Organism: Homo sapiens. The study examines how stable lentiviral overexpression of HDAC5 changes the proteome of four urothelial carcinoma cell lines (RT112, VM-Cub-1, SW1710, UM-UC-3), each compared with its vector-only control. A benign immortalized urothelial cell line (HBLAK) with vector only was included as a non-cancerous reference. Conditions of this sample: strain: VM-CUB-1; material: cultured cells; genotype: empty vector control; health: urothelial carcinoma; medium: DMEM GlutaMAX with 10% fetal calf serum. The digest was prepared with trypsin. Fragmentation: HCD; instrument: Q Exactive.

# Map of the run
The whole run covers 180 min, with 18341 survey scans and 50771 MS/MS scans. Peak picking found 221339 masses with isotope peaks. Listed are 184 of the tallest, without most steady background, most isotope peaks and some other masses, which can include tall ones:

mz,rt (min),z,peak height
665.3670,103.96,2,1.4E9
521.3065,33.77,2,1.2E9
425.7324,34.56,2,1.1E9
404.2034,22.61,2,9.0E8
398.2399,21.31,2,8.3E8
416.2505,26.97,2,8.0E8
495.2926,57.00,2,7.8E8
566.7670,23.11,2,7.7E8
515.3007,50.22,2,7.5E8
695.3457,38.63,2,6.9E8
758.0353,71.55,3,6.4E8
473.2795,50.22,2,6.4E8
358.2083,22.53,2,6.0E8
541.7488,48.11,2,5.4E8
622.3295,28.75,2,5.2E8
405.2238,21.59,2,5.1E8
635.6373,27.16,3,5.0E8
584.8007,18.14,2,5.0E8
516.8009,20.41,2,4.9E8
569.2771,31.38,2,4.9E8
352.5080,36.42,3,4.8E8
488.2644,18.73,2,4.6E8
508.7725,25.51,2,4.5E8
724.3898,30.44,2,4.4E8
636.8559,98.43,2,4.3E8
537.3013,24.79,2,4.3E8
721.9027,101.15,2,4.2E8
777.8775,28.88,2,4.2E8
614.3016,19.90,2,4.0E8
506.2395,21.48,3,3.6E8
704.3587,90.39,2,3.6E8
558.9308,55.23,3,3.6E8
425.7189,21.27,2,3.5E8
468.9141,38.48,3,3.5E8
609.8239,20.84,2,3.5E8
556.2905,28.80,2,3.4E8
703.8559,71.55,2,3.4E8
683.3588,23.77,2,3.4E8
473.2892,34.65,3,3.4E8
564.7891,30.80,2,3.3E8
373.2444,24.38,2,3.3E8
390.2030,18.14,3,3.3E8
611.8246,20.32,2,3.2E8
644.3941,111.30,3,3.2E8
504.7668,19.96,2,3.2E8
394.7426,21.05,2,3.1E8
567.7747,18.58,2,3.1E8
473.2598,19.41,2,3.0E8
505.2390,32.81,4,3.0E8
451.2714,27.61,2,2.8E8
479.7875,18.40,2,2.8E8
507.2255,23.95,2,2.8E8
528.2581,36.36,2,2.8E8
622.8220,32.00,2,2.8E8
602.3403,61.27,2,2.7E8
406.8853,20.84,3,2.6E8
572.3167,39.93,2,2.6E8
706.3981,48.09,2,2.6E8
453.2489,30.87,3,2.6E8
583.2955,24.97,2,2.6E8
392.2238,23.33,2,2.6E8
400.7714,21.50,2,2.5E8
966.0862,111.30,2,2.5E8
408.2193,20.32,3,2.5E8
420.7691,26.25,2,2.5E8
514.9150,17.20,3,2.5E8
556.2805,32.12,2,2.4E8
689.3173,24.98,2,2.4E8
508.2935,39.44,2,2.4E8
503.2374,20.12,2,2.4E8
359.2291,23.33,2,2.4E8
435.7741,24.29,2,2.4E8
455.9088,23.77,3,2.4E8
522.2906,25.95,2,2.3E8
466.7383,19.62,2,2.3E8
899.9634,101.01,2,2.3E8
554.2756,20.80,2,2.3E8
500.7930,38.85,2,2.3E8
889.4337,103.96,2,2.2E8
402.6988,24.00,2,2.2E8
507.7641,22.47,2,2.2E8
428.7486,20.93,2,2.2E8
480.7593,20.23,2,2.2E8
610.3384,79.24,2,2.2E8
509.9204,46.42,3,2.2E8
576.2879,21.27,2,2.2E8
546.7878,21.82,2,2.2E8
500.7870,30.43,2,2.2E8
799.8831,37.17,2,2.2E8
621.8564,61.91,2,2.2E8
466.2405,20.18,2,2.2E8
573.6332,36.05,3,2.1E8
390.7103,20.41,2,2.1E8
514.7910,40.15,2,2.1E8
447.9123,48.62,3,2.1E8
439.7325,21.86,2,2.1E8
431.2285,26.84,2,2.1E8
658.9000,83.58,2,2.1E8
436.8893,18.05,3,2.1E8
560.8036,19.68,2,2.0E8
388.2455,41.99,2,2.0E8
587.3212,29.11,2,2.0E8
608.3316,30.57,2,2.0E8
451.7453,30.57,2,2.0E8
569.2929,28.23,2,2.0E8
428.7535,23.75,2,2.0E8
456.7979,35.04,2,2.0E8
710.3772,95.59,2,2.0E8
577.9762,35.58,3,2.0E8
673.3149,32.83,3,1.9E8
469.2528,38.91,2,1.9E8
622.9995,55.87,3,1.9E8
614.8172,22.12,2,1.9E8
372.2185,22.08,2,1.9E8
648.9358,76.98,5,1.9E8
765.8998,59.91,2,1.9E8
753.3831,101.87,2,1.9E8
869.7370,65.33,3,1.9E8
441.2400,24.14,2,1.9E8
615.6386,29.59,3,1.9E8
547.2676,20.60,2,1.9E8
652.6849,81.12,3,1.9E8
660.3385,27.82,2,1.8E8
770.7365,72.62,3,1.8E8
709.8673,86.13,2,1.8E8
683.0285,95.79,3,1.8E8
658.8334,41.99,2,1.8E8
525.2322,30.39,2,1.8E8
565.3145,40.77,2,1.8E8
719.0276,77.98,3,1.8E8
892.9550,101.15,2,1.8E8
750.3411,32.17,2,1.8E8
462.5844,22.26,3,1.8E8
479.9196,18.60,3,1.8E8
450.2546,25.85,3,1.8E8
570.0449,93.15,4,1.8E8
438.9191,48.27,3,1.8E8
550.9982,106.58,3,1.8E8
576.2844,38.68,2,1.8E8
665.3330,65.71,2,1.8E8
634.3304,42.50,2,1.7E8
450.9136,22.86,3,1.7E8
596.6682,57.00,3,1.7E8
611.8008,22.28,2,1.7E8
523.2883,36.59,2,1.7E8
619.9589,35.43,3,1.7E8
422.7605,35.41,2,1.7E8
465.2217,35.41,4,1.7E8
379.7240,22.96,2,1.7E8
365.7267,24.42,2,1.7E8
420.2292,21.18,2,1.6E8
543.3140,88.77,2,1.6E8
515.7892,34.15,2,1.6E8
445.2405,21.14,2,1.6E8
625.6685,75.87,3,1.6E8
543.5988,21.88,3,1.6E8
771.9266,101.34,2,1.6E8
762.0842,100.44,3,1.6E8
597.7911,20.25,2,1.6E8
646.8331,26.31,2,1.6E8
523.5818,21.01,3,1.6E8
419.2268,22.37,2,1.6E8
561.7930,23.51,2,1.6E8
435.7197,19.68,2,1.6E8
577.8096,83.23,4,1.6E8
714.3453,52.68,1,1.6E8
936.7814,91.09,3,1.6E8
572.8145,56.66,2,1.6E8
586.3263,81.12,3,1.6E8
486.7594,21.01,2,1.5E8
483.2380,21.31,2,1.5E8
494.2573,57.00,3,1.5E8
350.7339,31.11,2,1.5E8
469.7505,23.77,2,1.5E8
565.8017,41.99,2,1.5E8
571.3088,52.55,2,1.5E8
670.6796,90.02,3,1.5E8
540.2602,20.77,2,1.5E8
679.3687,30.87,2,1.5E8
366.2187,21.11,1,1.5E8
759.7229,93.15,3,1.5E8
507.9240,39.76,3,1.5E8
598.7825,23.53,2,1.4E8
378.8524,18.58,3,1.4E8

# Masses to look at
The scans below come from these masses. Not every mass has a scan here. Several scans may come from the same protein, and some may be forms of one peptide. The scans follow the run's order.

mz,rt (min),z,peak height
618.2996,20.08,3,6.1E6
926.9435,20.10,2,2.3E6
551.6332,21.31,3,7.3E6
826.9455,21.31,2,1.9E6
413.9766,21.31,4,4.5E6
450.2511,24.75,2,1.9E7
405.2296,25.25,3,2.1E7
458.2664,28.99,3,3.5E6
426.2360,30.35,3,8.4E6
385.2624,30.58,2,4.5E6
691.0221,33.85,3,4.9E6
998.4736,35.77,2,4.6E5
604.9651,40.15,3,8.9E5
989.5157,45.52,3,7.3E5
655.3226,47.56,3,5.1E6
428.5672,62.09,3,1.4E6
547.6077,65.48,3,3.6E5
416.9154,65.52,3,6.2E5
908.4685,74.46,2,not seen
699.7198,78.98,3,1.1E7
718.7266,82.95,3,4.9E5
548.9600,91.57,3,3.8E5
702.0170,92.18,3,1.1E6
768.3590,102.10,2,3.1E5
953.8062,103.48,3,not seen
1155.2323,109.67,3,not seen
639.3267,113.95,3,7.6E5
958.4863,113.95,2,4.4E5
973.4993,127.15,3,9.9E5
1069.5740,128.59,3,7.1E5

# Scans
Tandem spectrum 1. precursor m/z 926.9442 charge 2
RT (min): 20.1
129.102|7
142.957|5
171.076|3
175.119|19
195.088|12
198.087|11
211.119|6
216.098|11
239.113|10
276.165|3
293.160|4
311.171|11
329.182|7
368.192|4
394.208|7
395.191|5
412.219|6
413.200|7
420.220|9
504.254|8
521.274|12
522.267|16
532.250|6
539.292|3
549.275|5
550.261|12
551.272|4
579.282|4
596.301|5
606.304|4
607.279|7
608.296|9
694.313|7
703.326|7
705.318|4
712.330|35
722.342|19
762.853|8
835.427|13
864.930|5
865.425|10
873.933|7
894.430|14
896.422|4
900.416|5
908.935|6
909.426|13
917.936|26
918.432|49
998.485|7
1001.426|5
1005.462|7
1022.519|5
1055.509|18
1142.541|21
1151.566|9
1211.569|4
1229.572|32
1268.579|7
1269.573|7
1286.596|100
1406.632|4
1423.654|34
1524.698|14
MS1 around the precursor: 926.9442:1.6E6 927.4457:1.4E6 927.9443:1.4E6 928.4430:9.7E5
Hits:
- QSLTHGSSGYINSTGSTR, probability 99%
Peak labels: 1286.60 (y13), 918.43 (precursor-NH3++), 712.33 (y14++), 1423.65 (y14), 1229.57 (y12), 917.94 (precursor-H2O++), 1142.54 (y11), 722.34 (y7), 175.12 (y1), 1055.51 (y10), 1524.70 (y15), 835.43 (y8), 195.09 (int. HG), 550.26 (b5-NH3), 198.09 (b2-H2O), 216.10 (b2), 311.17 (b3-H2O), 239.11 (int. TH), 608.30 (y6), 420.22 (y4), 762.85 (y15++), 694.31 (b7-NH3), 998.49 (y9), 1269.57 (y13-NH3), 607.28 (b6-NH3), 1268.58 (y13-H2O), 413.20 (b4-NH3), 329.18 (b3), 703.33 (y14-H2O++), 412.22 (b4-H2O), 211.12 (int. TH-CO), 549.28 (b5-H2O), 1001.43 (b10-NH3), 606.30 (b6-H2O), 1406.63 (y14-NH3), 705.32 (y7-NH3), 1211.57 (y12-H2O), 276.17 (y2)

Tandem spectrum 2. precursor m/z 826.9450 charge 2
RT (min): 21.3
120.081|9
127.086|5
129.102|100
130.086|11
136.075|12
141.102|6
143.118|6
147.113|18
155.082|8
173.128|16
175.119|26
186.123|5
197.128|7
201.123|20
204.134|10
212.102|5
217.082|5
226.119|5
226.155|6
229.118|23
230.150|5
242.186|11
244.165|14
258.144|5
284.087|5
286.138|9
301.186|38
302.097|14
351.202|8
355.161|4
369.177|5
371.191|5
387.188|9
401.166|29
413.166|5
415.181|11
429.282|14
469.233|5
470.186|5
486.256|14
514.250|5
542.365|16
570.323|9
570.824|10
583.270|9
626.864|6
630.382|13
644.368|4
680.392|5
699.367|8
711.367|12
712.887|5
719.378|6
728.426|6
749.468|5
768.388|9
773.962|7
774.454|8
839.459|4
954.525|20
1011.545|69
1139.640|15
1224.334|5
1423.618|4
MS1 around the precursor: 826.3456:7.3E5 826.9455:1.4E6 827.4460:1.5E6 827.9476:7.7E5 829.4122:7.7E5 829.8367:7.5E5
Hits:
- VEGDLKGPEADIKGPK, probability 99%
Peak labels: 129.10 (y1-H2O), 1011.55 (y10), 301.19 (y3), 401.17 (b4), 229.12 (b2), 954.53 (y9), 201.12 (a2), 147.11 (y1), 542.37 (y5), 1139.64 (y11), 244.17 (y2), 302.10 (int. EGD), 429.28 (y4), 486.26 (a5), 415.18 (int. EGDL), 242.19 (int. LK), 130.09 (y1-NH3), 570.82 (y11++ 13C), 570.32 (y11++), 286.14 (b3), 155.08 (int. GP), 699.37 (b7), 728.43 (y7), 226.16 (y2-H2O), 626.86 (y12++), 712.89 (y14++), 514.25 (b5), 258.14 (a3), 284.09 (int. EGD-H2O), 186.12 (int. KG), 413.17 (int. PEAD), 127.09 (int. GP-CO), 839.46 (y8-H2O), 355.16 (int. GPEA)

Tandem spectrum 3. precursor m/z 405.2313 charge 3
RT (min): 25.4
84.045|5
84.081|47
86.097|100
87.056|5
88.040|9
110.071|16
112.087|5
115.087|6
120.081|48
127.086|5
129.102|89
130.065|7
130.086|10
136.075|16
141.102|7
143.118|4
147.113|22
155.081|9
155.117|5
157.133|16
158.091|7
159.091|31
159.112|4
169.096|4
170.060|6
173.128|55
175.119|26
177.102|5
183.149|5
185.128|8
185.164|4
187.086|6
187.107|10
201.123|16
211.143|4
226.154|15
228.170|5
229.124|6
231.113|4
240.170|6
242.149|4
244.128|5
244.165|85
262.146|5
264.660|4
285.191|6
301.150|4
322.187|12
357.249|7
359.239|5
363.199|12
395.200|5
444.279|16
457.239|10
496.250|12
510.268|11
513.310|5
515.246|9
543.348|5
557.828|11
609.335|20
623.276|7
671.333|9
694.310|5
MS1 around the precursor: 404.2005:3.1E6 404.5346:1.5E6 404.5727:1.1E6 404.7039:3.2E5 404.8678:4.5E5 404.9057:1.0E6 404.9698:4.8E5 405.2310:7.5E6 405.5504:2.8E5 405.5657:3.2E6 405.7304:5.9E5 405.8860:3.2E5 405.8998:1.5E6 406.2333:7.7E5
Hits:
- (cam)-VKGDVDVSLPK, probability 50%
- VK(cam)GDVDVSLPK, probability 10%
- VKGD(cam)VDVSLPK, probability 10%
Peak labels (top candidate): 86.10 (imm. L/I), 129.10 (a1), 244.17 (y2), 84.08 (imm. K-NH3), 147.11 (y1), 444.28 (y4), 226.15 (y2-H2O), 130.09 (y1-NH3), 457.24 (b4), 88.04 (imm. D), 671.33 (b6), 357.25 (y3), 285.19 (b2), 229.12 (b4++), 543.35 (y5), 301.15 (int. KGD)

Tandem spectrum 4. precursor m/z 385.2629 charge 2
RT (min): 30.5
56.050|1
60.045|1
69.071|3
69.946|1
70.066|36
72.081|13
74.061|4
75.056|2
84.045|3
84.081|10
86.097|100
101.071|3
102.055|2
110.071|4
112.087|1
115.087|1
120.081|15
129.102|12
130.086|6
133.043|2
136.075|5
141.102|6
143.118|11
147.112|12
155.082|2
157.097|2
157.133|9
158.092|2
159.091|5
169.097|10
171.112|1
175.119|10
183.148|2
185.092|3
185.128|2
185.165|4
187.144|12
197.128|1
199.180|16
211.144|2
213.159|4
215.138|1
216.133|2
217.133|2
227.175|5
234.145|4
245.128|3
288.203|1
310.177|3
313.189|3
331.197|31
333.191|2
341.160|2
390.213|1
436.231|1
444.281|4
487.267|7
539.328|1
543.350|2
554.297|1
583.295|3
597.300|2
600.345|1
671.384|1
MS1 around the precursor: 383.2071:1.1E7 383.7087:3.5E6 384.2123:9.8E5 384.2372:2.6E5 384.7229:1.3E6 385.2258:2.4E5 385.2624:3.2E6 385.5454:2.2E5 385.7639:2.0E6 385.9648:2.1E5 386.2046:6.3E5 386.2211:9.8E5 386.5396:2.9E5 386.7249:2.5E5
Hits:
- ILVIPSK, probability 99%
Peak labels: 86.10 (imm. L/I), 70.07 (imm. P), 331.20 (y3), 199.18 (a2), 72.08 (imm. V), 147.11 (y1), 129.10 (y1-H2O), 84.08 (imm. K-NH3), 130.09 (y1-NH3), 227.18 (b2), 234.15 (y2), 185.17 (int. LV-CO), 444.28 (y4), 213.16 (int. LV), 313.19 (y3-H2O), 185.09 (int. PS), 543.35 (y5), 216.13 (y2-H2O), 183.15 (int. IP-CO), 211.14 (int. IP), 157.10 (int. PS-CO), 60.05 (imm. S)

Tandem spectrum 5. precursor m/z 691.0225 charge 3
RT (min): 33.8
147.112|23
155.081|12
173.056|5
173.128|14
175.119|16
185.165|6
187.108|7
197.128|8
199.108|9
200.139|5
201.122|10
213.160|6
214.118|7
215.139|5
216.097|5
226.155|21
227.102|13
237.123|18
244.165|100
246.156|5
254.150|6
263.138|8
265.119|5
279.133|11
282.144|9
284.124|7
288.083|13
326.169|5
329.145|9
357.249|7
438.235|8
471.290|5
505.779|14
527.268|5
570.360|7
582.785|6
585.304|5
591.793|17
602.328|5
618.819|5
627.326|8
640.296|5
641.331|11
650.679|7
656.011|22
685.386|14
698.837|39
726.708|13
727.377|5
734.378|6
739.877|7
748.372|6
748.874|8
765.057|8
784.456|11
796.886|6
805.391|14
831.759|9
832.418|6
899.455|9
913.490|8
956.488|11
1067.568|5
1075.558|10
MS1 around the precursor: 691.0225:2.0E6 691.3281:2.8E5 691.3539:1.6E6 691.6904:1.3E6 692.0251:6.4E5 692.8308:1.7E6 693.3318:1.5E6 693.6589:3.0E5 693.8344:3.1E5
Hits:
- (cam)-ISMPGFKGEGPEVDVNLPK, probability 50%
- ISMPGFK(cam)GEGPEVDVNLPK, probability 10%
Peak labels (top candidate): 244.17 (y2), 147.11 (y1), 226.16 (y2-H2O), 685.39 (y6), 505.78 (y9++), 784.46 (y7), 329.15 (int. DVN), 627.33 (y12++), 913.49 (y8), 570.36 (y5), 357.25 (y3), 284.12 (int. EGP), 326.17 (int. PEV), 1067.57 (y10), 471.29 (y4)

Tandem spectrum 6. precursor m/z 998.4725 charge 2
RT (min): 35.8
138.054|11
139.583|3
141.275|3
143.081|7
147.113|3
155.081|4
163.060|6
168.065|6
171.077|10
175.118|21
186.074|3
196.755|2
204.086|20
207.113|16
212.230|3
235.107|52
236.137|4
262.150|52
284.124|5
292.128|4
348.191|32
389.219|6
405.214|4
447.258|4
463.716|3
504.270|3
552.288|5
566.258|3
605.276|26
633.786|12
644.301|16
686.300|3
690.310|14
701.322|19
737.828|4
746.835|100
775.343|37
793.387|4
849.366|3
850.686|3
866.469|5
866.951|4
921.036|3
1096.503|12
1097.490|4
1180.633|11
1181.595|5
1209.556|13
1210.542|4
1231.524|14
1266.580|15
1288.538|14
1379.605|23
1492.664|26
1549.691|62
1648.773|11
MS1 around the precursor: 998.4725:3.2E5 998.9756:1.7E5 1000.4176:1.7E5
Hits:
- SFIVGP(ox)P(ox)GP(ox)P(ox)GPQGPP(ox)GDSR, probability 65%
Peak labels: 746.84 (y15++), 1549.69 (y16), 262.15 (y2), 235.11 (b2), 775.34 (y16++), 348.19 (b3), 1492.66 (y15), 605.28 (y12++), 1379.61 (y14), 175.12 (y1), 701.32 (y7), 207.11 (a2), 644.30 (y6), 1266.58 (y13), 690.31 (y14++), 1209.56 (y12), 1096.50 (y11), 633.79 (y13++), 1648.77 (y17), 171.08 (int. GP(ox)), 143.08 (int. GP(ox)-CO), 284.12 (int. GP(ox)P(ox)), 155.08 (int. GP), 447.26 (b4), 737.83 (y15-H2O++), 566.26 (int. P(ox)P(ox)GPQG)

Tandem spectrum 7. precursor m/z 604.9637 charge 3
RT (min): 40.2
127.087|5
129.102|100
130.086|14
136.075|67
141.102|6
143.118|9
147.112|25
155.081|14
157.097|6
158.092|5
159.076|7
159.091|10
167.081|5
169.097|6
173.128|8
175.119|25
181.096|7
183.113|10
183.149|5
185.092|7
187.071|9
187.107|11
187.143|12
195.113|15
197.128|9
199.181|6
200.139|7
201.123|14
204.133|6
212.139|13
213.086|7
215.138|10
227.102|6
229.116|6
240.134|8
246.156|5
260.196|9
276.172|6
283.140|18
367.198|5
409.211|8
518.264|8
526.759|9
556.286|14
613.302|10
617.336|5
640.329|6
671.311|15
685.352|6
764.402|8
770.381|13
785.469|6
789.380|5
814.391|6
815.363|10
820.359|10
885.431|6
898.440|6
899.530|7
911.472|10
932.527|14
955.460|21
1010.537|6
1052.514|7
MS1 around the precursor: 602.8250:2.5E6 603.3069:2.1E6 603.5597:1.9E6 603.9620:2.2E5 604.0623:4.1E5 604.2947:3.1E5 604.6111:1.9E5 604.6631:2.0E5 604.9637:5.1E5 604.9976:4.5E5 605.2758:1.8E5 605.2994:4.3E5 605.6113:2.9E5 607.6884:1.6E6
Hits:
- (cam)-KMGAPESGLAEYLFDK, probability 25%
Peak labels: 129.10 (y1-H2O), 136.08 (imm. Y), 147.11 (y1), 671.31 (b6), 130.09 (y1-NH3), 815.36 (b8), 409.21 (y3), 685.35 (y5), 885.43 (y7), 814.39 (y6)

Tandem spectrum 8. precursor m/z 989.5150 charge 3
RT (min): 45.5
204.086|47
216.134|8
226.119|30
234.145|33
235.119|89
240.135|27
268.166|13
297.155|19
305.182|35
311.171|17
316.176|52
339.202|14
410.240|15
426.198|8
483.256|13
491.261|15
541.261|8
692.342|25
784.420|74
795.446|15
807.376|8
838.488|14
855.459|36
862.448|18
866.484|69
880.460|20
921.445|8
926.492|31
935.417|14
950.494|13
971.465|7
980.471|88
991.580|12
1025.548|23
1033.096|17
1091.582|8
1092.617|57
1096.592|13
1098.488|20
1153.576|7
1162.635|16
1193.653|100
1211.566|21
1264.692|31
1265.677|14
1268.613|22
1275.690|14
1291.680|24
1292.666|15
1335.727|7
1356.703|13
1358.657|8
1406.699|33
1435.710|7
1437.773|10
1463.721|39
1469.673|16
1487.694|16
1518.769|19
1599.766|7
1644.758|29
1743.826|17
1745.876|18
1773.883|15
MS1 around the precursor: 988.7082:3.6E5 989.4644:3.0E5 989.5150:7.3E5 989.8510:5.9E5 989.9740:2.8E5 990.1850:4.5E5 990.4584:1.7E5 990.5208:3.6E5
Hits:
- ALQRPSAAAPQAEN(deam)GPAAAPAVAAPAATEAPK, probability 90%
Peak labels: 1193.65 (y13), 784.42 (y8), 866.48 (b9), 1463.72 (b15), 855.46 (y9), 1406.70 (b14), 1264.69 (y14), 926.49 (y10), 226.12 (int. GPA), 240.14 (int. AAP), 1291.68 (b13), 297.16 (int. APQ), 311.17 (int. AAAP), 1162.64 (b12), 1773.88 (b19), 410.24 (int. PAVAA), 795.45 (b8), 838.49 (a9), 339.20 (int. APAV), 268.17 (int. PAV), 1096.59 (y12), 426.20 (int. PQAE), 541.26 (int. PAATEA), 1091.58 (b11), 1335.73 (y15)

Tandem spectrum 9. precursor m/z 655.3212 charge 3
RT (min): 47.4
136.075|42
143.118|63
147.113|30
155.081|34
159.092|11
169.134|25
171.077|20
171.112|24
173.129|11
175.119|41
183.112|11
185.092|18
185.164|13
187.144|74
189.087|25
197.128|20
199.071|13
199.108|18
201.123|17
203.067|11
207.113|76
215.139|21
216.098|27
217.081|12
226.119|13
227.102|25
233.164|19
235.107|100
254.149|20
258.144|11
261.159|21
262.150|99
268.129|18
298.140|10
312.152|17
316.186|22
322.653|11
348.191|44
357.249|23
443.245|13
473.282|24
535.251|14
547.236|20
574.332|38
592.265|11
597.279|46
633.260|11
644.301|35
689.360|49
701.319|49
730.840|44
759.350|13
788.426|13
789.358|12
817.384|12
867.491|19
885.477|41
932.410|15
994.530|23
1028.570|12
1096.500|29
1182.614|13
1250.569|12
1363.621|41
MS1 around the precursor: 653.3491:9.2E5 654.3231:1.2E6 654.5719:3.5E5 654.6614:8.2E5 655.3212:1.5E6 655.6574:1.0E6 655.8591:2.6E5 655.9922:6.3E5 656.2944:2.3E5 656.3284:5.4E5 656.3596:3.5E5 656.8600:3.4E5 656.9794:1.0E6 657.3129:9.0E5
Hits:
- SFIVGPP(ox)GPP(ox)GPQGPP(ox)GDSR, probability 65%
Peak labels: 235.11 (b2), 262.15 (y2), 207.11 (a2), 701.32 (y7), 597.28 (y12++), 730.84 (y15++), 348.19 (b3), 1363.62 (y14), 175.12 (y1), 644.30 (y6), 1096.50 (y11), 254.15 (int. VGP), 268.13 (int. GPP(ox)), 535.25 (int. PP(ox)GPP(ox)G), 759.35 (y16++), 1250.57 (y13), 322.65 (y6++)

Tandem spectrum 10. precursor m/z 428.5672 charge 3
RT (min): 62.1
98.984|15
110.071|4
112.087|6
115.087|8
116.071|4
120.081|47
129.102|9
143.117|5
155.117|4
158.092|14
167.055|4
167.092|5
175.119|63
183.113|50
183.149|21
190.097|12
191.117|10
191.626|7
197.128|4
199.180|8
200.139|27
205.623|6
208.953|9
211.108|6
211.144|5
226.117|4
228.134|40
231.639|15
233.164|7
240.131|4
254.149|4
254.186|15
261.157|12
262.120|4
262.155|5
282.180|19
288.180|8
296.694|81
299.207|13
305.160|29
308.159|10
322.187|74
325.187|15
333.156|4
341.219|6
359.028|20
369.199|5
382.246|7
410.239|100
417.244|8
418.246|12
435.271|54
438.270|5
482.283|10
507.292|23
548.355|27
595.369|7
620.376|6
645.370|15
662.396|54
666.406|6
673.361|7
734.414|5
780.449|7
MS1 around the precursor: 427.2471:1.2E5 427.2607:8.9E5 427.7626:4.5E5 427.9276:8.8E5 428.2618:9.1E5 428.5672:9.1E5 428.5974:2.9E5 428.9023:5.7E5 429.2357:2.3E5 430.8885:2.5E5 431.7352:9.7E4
Hits:
- DGLAFNALIH(cam)R, probability 75%
Peak labels: 175.12 (y1), 120.08 (imm. F), 158.09 (y1-NH3), 482.28 (y3), 780.45 (y6), 595.37 (y4), 666.41 (y5), 112.09 (imm. R-NH3), 369.20 (y2), 110.07 (imm. H)

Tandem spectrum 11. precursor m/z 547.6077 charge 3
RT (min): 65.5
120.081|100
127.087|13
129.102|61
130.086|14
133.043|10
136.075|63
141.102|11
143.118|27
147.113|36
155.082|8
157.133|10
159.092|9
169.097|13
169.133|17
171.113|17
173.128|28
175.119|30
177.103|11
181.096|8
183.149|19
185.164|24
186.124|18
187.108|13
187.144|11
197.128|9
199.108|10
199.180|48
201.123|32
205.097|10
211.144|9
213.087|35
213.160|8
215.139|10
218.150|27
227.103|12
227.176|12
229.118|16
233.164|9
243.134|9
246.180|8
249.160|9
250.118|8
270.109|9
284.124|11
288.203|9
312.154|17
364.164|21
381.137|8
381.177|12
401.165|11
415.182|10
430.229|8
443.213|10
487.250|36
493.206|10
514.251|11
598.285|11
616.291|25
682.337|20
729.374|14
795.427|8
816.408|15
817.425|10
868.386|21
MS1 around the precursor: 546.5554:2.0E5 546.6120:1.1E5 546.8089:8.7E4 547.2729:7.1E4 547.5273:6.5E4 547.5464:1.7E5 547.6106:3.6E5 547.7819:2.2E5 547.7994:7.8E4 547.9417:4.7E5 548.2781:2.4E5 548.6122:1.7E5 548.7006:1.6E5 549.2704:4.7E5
Hits:
- VDIDAPDVSIEGPDAK, probability 99%
Peak labels: 129.10 (y1-H2O), 147.11 (y1), 487.25 (y5), 201.12 (y2-NH3), 218.15 (y2), 616.29 (y6), 312.15 (int. PDV), 816.41 (y8), 729.37 (y7), 130.09 (y1-NH3), 187.11 (a2), 284.12 (int. DAP), 514.25 (b5), 598.29 (y6-H2O), 443.21 (b4), 415.18 (int. DIDA), 270.11 (int. GPD), 430.23 (y4)

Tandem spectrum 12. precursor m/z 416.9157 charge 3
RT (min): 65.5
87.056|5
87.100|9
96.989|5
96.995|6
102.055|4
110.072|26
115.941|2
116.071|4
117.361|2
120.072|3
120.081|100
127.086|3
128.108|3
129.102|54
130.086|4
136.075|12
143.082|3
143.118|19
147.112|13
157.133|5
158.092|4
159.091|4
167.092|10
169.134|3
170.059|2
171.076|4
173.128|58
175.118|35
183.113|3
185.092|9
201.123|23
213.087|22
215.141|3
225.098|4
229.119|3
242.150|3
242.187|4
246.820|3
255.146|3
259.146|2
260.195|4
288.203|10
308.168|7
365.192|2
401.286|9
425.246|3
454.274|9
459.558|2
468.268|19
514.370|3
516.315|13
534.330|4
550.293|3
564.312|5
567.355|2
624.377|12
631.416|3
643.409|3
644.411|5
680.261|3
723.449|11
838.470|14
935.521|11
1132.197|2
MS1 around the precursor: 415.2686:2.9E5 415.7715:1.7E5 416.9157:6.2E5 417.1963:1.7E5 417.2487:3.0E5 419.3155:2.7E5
Hits:
- ISIPDVGLH(cam)LK, probability 90%
Peak labels: 173.13 (a2), 129.10 (y1-H2O), 110.07 (imm. H), 201.12 (b2), 468.27 (y8++), 838.47 (y7), 147.11 (y1), 624.38 (y5), 935.52 (y8), 723.45 (y6), 454.27 (y3), 130.09 (y1-NH3), 260.20 (y2), 183.11 (b2-H2O), 365.19 (int. GLH(cam)), 567.36 (y4)

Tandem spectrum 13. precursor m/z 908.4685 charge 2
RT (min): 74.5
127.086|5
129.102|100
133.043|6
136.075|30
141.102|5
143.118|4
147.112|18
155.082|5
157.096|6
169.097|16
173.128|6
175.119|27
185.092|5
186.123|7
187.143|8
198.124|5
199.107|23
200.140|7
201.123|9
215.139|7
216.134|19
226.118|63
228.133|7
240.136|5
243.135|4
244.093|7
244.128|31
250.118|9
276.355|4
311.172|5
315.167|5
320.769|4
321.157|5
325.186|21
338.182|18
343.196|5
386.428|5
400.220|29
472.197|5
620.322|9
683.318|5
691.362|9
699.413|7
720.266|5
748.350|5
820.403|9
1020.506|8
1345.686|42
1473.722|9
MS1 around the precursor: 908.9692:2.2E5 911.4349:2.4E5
Hits:
- (cam)-VSVGAPDLSLEASEGSIK, probability 90%
Peak labels: 129.10 (a1), 226.12 (b2-H2O), 1345.69 (y13), 244.13 (b2), 400.22 (b4), 325.19 (b3-H2O), 216.13 (a2), 147.11 (y1), 169.10 (int. AP), 620.32 (y6), 201.12 (int. LS), 820.40 (y8), 1473.72 (y15), 691.36 (y7), 1020.51 (y10), 215.14 (int. LE-CO), 228.13 (int. VGA), 157.10 (b1), 173.13 (int. LS-CO), 141.10 (int. AP-CO), 315.17 (int. SVGA), 343.20 (b3), 243.14 (int. LE)

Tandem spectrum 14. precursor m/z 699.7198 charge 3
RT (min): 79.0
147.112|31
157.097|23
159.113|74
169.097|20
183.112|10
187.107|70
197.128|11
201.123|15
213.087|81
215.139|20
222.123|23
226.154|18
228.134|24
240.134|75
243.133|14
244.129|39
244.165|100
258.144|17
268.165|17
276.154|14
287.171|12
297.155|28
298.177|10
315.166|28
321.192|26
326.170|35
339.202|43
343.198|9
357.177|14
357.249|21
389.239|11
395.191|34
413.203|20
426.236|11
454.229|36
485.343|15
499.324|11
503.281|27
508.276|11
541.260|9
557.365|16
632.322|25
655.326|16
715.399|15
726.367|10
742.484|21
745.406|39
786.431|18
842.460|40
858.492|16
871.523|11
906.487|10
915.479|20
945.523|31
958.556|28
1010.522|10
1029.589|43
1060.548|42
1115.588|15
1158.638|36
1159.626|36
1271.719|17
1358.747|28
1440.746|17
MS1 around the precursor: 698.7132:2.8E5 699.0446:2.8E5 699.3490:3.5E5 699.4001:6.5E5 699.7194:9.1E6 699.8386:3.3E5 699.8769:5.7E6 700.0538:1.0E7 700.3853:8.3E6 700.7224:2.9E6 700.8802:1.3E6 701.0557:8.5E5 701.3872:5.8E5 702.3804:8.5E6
Hits:
- VSVGAPDLSLEASEGSIKLPK, probability 99%
Peak labels: 244.17 (y2), 240.13 (int. GSI-H2O), 159.11 (a2), 187.11 (b2), 1029.59 (y10), 842.46 (y16++), 244.13 (int. SVG), 1158.64 (y11), 326.17 (int. PDL), 147.11 (y1), 315.17 (int. SVGA), 1358.75 (y13), 958.56 (y9), 228.13 (int. VGA), 357.25 (y3), 742.48 (y7), 413.20 (int. PDLS), 169.10 (b2-H2O), 226.15 (y2-H2O), 258.14 (int. GSI), 1271.72 (y12), 268.17 (b3-H2O), 655.33 (int. PDLSLE), 485.34 (y4), 871.52 (y8), 906.49 (y18++), 343.20 (b4)

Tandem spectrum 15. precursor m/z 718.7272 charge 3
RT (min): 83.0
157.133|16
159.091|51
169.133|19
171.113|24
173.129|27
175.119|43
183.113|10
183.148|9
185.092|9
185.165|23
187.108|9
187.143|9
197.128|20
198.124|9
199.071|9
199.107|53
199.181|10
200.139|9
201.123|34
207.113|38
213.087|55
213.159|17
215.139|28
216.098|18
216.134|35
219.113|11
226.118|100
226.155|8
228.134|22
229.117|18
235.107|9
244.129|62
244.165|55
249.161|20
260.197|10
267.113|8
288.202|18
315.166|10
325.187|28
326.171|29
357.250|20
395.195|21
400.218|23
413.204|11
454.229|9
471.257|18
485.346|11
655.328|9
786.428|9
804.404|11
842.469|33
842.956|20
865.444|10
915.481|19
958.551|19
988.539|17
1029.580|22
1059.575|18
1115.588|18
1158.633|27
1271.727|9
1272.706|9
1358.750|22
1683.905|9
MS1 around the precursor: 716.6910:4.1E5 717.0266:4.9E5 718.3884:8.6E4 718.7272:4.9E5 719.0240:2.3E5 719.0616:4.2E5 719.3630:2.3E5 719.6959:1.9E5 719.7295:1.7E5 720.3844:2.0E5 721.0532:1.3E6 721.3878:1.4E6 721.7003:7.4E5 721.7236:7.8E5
Compared with scan 14, this peptide measures about 57.02 Da heavier. Shared peaks include scan 14's y3, y4, y9, y10, y11, y12, y13 and y16++. Moved by the same mass: scan 14's b2 to 244.13, b4 to 400.22.
Hits:
- (cam)-VSVGAPDLSLEASEGSIKLPK, probability 65%
Peak labels: 226.12 (b2-H2O), 244.13 (b2), 244.17 (y2), 216.13 (a2), 842.47 (y16++), 326.17 (int. PDL), 325.19 (b3-H2O), 1158.63 (y11), 400.22 (b4), 228.13 (int. VGA), 1029.58 (y10), 1358.75 (y13), 357.25 (y3), 958.55 (y9), 471.26 (b5), 413.20 (int. PDLS), 485.35 (y4), 865.44 (b9-H2O), 315.17 (int. SVGA), 1271.73 (y12), 1683.91 (y16), 655.33 (int. PDLSLE), 226.16 (y2-H2O)

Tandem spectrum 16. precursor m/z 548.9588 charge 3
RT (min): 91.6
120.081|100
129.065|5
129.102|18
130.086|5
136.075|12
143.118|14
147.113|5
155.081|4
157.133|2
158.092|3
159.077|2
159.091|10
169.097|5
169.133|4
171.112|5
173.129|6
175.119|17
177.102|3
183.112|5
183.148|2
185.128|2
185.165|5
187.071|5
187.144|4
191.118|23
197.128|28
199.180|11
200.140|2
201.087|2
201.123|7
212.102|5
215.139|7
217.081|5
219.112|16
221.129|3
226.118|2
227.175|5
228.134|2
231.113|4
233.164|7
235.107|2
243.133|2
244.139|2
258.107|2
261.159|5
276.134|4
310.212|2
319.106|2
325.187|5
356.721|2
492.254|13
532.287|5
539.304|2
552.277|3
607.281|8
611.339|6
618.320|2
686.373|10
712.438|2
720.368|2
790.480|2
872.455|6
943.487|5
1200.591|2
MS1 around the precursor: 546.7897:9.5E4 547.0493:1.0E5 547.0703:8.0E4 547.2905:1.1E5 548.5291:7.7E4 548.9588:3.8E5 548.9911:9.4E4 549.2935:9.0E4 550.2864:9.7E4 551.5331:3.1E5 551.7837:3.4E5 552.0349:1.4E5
Hits:
- AFLLGEAAWFQVHR, probability 99%
Peak labels: 120.08 (imm. F), 191.12 (a2), 175.12 (y1), 219.11 (b2), 143.12 (int. LG-CO), 199.18 (int. LL-CO), 686.37 (y5), 159.09 (imm. W), 233.16 (int. FL-CO), 872.46 (y6), 261.16 (int. FL), 171.11 (int. LG), 943.49 (y7), 227.18 (int. LL), 187.07 (int. GE), 276.13 (int. FQ), 158.09 (y1-NH3), 228.13 (int. QV), 258.11 (int. GEA), 159.08 (int. GE-CO), 539.30 (y4), 1200.59 (y10), 201.09 (int. EA), 200.14 (int. QV-CO)

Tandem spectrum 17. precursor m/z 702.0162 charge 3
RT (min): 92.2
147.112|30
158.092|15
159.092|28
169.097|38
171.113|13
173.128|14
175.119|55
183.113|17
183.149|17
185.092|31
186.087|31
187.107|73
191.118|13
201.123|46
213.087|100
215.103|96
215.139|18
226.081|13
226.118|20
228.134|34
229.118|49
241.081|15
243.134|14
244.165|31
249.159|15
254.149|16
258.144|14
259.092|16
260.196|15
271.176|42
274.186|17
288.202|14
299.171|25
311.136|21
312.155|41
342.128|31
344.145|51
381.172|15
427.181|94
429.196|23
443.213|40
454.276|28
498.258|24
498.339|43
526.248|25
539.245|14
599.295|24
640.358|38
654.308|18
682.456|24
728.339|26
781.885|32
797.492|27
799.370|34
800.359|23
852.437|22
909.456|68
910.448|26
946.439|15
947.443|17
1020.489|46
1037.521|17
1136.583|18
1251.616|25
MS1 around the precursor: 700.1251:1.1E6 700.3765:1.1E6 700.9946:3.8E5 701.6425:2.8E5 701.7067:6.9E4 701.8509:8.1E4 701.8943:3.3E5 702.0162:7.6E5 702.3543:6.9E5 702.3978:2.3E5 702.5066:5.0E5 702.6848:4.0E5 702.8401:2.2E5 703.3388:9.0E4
Hits:
- VDIDVPDVDVQGPDWH(cam)LK, probability 90%
Peak labels: 215.10 (b2), 427.18 (int. DVPD), 187.11 (a2), 909.46 (y7), 344.15 (int. DID), 1020.49 (y8-NH3), 312.16 (int. DVP), 443.21 (b4), 640.36 (y4), 781.89 (y13++), 147.11 (y1), 454.28 (y3), 159.09 (imm. W), 526.25 (int. PDVDV), 1251.62 (y10), 429.20 (int. DVDV), 852.44 (y6), 1136.58 (y9), 654.31 (int. PDVDVQ), 1037.52 (y8), 260.20 (y2)

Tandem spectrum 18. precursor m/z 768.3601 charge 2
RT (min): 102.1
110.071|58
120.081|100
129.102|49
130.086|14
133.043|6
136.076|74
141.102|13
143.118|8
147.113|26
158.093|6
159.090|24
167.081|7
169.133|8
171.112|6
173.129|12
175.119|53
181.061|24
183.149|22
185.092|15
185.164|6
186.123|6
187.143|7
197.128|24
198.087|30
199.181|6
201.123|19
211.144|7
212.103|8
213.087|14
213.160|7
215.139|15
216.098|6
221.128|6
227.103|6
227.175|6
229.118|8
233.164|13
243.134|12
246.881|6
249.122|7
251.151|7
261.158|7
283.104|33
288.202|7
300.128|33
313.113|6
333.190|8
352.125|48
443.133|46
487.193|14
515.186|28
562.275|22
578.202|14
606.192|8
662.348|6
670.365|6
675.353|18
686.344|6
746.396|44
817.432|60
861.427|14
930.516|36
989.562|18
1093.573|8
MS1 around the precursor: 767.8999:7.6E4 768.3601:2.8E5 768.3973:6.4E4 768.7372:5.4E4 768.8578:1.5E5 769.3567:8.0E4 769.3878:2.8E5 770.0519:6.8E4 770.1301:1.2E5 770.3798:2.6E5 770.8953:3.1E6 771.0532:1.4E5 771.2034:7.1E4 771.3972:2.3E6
Hits:
- (pyro)-QGNC(cam)YLAALNC(cam)LR, probability 99%
Peak labels: 136.08 (imm. Y), 817.43 (y7), 175.12 (y1), 443.13 (b4), 746.40 (y6), 930.52 (y8), 283.10 (b3), 562.28 (y4), 675.35 (y5), 578.20 (a5), 606.19 (b5), 1093.57 (y9), 288.20 (y2), 133.04 (imm. C(cam)), 158.09 (y1-NH3)

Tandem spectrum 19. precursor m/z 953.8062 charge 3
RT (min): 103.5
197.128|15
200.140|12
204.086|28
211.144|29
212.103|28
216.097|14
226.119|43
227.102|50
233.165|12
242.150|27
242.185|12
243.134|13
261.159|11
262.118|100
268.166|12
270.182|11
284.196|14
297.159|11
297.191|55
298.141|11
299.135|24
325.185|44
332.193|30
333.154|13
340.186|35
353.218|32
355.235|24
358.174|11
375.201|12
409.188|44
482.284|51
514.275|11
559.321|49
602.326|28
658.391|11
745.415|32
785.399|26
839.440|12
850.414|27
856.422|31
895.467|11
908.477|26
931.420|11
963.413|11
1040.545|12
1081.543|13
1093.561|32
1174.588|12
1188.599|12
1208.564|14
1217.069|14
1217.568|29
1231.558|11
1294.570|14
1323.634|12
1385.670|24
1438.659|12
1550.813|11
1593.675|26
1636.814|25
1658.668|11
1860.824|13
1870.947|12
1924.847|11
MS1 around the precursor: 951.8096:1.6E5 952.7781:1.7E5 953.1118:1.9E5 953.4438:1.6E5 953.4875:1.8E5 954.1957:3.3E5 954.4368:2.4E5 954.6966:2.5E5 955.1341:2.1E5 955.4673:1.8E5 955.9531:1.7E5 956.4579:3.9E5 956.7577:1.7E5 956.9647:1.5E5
Hits:
- AVKDYIC(cam)PNIWLEYGQYSVGGIGQK as its M+1 isotope, probability 80%
- AVKDYIC(cam)PN(deam)IWLEYGQYSVGGIGQK, probability 5%
Peak labels (top candidate): 559.32 (y6), 745.42 (y8), 1093.56 (y11), 332.19 (y3), 850.41 (b7), 908.48 (y9), 1385.67 (y13), 1174.59 (b10), 658.39 (y7)

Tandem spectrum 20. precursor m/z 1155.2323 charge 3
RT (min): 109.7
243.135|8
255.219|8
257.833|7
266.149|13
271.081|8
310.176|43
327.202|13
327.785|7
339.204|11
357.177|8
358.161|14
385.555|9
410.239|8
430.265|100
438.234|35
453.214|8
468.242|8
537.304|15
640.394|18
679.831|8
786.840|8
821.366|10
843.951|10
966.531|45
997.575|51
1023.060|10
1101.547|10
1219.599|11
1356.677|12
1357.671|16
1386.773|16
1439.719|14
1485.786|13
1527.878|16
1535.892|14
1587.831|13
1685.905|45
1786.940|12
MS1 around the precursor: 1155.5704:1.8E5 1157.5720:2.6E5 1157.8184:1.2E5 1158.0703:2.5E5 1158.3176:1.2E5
Hits:
- VEETQDEDDDELIFVGEISSSKPAISNILNR as its M+1 isotope, probability 60%
Peak labels: 997.58 (y9), 1685.91 (y16), 966.53 (y18++), 1386.77 (y13), 358.16 (b3), 1023.06 (y19++)

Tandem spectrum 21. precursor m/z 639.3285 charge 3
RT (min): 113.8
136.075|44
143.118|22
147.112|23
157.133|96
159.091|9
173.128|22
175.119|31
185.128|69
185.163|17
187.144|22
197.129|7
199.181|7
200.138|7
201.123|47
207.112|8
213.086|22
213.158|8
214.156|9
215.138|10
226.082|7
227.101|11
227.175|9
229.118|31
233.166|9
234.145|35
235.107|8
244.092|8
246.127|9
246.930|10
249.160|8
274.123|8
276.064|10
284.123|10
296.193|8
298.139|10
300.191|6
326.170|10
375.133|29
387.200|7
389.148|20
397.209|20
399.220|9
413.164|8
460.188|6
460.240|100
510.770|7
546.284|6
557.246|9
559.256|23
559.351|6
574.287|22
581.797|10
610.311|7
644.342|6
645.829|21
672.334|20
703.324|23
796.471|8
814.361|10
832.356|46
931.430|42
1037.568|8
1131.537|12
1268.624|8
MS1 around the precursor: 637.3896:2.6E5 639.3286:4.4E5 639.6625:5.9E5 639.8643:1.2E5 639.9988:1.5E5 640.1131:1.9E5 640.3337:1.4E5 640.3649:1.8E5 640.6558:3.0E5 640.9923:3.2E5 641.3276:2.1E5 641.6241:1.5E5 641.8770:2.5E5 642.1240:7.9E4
Hits:
- AIVDC(cam)IISIVEENPESK, probability 99%
Peak labels: 460.24 (y4), 157.13 (a2), 185.13 (b2), 201.12 (int. IS), 832.36 (y7), 931.43 (y8), 234.15 (y2), 229.12 (int. VE), 375.13 (int. VDC(cam)), 703.32 (y6), 147.11 (y1), 559.26 (b5), 173.13 (int. IS-CO), 574.29 (y5), 389.15 (int. DC(cam)I), 672.33 (b6), 185.16 (int. IV-CO), 1131.54 (y10), 227.10 (int. PE), 276.06 (int. DC(cam)), 814.36 (y7-H2O), 399.22 (b4), 227.18 (int. II), 557.25 (y5-NH3), 246.13 (int. C(cam)I-CO), 244.09 (int. EN), 274.12 (int. C(cam)I), 213.16 (int. IV), 226.08 (int. EN-H2O), 199.18 (int. II-CO), 644.34 (a6), 300.19 (int. SIV)

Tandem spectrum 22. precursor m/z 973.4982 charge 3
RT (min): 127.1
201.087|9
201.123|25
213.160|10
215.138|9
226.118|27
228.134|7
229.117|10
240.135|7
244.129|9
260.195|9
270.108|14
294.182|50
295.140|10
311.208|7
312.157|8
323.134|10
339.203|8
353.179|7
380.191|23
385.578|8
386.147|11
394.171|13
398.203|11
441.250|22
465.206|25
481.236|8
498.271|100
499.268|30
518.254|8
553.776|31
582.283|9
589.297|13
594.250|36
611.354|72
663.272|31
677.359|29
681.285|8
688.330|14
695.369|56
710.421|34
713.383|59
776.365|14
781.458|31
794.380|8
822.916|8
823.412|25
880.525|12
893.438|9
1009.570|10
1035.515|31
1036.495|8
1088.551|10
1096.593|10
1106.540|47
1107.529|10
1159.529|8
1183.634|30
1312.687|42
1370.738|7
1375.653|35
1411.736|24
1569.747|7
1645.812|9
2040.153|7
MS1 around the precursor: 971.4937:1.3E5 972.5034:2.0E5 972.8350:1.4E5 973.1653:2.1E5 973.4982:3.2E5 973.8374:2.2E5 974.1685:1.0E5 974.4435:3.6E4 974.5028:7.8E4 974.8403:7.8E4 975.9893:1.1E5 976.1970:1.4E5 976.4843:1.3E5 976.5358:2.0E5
Hits: unassigned

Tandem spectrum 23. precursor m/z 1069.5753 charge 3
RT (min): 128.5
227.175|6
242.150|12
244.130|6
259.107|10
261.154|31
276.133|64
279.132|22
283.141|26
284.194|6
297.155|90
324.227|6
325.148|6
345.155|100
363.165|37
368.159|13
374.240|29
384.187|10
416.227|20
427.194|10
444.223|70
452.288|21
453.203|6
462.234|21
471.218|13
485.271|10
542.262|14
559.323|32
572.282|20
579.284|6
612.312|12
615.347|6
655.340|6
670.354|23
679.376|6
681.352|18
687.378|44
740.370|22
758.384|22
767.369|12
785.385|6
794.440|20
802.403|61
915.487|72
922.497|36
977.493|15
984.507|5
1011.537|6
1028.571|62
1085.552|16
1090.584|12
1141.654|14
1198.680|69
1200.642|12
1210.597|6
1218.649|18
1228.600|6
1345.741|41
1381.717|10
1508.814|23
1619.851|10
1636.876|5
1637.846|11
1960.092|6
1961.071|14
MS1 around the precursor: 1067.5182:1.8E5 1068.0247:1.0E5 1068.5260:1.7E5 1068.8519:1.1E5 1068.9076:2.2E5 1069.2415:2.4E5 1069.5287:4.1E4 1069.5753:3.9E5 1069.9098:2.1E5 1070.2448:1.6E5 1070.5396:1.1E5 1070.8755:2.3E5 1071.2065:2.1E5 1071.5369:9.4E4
Hits: not identified

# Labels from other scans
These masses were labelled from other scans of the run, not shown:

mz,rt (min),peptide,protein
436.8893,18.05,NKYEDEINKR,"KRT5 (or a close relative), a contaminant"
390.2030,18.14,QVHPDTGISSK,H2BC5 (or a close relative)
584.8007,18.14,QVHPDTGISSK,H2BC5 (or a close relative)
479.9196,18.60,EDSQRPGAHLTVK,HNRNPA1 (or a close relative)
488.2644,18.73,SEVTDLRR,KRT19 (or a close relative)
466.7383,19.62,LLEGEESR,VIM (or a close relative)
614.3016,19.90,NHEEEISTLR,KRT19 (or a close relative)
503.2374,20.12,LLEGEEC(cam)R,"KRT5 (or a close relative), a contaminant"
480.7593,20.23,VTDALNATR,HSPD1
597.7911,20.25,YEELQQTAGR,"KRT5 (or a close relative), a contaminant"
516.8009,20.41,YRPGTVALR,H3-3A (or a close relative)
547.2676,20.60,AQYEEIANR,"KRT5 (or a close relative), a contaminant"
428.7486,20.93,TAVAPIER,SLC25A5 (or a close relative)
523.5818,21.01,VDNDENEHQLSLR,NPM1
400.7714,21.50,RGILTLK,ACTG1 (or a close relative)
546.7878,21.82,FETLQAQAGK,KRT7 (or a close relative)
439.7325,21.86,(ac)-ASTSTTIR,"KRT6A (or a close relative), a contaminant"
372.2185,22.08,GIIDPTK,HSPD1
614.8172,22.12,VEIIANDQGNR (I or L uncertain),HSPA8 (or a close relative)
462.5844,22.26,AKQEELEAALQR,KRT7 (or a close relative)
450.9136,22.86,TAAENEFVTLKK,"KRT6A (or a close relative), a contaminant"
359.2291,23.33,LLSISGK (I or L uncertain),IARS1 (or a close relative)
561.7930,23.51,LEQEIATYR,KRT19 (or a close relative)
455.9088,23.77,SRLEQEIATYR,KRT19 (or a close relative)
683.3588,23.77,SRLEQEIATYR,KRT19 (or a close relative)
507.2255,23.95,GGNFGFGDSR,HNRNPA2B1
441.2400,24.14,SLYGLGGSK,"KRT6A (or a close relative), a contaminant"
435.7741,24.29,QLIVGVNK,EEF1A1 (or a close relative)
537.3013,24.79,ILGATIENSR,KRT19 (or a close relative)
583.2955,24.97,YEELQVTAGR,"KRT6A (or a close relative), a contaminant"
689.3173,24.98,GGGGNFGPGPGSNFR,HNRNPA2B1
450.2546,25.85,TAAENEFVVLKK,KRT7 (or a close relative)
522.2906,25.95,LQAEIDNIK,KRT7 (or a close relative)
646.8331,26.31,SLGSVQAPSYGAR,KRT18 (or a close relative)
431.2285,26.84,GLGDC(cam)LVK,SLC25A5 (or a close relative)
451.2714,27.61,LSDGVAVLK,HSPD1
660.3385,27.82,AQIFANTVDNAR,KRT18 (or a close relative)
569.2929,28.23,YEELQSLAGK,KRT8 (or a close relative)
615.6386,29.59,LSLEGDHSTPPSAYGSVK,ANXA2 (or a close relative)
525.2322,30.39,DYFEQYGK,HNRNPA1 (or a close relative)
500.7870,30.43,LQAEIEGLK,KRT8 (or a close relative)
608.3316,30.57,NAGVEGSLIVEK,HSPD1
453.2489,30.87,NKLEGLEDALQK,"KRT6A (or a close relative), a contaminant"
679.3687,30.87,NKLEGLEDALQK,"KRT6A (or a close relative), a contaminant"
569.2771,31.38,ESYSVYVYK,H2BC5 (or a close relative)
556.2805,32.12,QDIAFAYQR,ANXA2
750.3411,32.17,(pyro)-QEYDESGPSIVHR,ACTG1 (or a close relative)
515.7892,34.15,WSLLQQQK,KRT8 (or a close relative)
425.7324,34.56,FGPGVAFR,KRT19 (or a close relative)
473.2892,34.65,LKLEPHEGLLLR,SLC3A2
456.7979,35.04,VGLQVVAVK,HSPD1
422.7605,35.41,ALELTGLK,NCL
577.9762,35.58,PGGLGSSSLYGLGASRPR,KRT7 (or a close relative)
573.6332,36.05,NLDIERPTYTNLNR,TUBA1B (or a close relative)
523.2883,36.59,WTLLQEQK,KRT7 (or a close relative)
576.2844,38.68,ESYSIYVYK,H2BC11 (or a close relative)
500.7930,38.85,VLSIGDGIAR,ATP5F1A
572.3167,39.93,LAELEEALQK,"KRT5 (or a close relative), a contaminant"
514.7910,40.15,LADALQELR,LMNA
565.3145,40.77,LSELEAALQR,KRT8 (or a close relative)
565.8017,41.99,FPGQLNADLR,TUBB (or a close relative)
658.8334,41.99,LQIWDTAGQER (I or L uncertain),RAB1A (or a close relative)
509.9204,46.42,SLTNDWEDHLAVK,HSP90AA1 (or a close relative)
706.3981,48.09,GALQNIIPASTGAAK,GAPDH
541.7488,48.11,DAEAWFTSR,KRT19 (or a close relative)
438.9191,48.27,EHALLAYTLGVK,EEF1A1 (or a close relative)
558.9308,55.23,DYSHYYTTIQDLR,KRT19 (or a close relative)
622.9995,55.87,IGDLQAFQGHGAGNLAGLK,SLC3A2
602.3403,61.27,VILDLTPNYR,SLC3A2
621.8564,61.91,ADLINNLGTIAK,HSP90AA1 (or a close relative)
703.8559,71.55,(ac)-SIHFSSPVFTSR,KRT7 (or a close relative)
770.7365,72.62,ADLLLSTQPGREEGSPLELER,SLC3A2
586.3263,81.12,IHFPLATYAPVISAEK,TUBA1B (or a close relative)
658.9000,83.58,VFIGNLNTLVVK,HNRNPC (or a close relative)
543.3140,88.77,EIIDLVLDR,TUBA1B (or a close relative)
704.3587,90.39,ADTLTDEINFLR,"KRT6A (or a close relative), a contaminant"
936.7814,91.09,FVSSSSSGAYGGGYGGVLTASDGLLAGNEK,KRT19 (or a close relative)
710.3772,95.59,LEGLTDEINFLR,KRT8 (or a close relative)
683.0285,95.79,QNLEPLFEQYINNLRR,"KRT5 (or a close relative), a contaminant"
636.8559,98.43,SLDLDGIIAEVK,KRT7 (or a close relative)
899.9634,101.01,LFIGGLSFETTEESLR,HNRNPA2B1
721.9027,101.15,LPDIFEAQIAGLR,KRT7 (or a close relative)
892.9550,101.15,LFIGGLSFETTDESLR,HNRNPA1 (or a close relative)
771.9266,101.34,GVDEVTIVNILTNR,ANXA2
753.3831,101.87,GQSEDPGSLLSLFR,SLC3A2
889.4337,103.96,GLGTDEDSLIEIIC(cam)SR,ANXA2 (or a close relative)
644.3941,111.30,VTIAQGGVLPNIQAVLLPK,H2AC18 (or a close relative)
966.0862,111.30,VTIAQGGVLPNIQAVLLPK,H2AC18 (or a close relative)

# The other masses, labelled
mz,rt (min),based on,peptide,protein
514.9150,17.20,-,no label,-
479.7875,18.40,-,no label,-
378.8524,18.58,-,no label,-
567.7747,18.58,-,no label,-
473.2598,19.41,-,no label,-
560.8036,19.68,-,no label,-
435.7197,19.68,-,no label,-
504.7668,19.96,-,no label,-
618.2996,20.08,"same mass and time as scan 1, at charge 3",QSLTHGSSGYINSTGSTR,COL17A1
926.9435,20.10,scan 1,QSLTHGSSGYINSTGSTR,COL17A1
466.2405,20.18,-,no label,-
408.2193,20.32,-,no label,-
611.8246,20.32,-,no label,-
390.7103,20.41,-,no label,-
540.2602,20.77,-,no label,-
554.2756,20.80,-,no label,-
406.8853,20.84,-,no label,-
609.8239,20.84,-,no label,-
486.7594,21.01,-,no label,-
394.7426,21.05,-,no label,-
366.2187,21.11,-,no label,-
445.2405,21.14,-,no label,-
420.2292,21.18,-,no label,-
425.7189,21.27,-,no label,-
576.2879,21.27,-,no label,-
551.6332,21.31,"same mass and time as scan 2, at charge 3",VEGDLKGPEADIKGPK,AHNAK
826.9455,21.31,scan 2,VEGDLKGPEADIKGPK,AHNAK
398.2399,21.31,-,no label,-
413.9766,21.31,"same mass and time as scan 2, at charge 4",VEGDLKGPEADIKGPK,AHNAK
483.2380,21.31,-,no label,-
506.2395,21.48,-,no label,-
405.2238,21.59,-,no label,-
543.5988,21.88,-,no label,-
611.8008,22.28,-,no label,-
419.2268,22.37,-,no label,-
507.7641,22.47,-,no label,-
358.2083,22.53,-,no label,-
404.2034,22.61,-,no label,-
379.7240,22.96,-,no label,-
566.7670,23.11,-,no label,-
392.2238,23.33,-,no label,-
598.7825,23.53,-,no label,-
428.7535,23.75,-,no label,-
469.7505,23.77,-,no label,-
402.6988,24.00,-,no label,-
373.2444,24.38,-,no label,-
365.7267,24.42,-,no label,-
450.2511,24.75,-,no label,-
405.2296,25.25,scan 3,(cam)-VKGDVDVSLPK (uncertain),"AHNAK, if the peptide is right"
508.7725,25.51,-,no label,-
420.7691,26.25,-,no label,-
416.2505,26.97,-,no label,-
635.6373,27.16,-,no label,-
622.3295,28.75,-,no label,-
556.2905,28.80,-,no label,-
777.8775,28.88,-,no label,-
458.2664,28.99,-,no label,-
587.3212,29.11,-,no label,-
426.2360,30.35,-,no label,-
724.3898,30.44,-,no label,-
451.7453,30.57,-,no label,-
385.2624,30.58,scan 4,ILVIPSK,LEMD3
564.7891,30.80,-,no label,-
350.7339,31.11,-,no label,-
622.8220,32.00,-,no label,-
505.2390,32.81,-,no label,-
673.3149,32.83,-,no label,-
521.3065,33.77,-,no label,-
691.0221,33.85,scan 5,(cam)-ISMPGFKGEGPEVDVNLPK (only a guess),"AHNAK, if the peptide is right"
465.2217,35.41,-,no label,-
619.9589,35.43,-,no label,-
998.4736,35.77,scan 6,SFIVGP(ox)P(ox)GP(ox)P(ox)GPQGPP(ox)GDSR (uncertain),"COL17A1, if the peptide is right"
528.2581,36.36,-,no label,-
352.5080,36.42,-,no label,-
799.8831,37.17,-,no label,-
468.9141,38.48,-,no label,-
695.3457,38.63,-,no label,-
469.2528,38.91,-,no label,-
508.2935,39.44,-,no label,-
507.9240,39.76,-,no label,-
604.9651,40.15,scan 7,(cam)-KMGAPESGLAEYLFDK (only a guess),"FTH1, if the peptide is right"
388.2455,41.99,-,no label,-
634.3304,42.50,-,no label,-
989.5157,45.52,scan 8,ALQRPSAAAPQAEN(deam)GPAAAPAVAAPAATEAPK,SART3
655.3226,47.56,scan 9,SFIVGPP(ox)GPP(ox)GPQGPP(ox)GDSR (uncertain),"COL17A1, if the peptide is right"
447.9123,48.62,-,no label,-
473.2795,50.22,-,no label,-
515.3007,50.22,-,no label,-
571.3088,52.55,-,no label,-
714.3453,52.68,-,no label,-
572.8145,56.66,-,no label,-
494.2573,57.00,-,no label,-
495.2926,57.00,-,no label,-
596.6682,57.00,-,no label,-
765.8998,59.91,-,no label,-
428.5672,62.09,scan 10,DGLAFNALIH(cam)R (uncertain),"ACTN4 (or a close relative), if the peptide is right"
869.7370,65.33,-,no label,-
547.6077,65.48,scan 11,VDIDAPDVSIEGPDAK,AHNAK
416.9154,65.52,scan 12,ISIPDVGLH(cam)LK,AHNAK
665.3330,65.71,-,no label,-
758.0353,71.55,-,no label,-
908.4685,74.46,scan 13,(cam)-VSVGAPDLSLEASEGSIK,AHNAK
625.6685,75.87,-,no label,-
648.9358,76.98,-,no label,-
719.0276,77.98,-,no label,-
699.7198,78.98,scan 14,VSVGAPDLSLEASEGSIKLPK,AHNAK
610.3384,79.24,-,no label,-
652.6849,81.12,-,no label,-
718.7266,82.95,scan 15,(cam)-VSVGAPDLSLEASEGSIKLPK (uncertain),"AHNAK, if the peptide is right"
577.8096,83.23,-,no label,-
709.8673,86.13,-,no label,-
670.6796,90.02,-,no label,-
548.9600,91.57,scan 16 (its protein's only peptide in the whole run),AFLLGEAAWFQVHR,FRRS1 (rests on one peptide)
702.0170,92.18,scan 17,VDIDVPDVDVQGPDWH(cam)LK,AHNAK
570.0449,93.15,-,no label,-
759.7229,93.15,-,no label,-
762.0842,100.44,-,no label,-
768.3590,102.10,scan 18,(pyro)-QGNC(cam)YLAALNC(cam)LR,NUP160
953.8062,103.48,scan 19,AVKDYIC(cam)PNIWLEYGQYSVGGIGQK as its M+1 isotope (uncertain),SART3
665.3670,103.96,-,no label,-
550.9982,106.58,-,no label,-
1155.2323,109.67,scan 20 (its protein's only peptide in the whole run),VEETQDEDDDELIFVGEISSSKPAISNILNR as its M+1 isotope (uncertain),"ZNF280C, if the peptide is right (rests on one peptide)"
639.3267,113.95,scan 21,AIVDC(cam)IISIVEENPESK,COPG2
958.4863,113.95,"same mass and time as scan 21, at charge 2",AIVDC(cam)IISIVEENPESK,COPG2
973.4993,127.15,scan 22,no label,-
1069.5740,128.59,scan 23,no label,-

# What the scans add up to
- Scans 2, 11, 12, 13, 14 and 17: 6 peptides of Neuroblast differentiation-associated protein AHNAK (AHNAK, Q09666). These scans cover residues 1451-1461, 4170-4187, 4352-4367, 4746-4761 and 5385-5405 of its 5890 residues. Scans 3, 5 and 15 may belong here too.
- Scans 8 and 19: 2 peptides of Spliceosome associated factor 3, U4/U6 recycling protein (SART3, Q15020). These scans cover residues 176-200 and 919-950 of its 963 residues.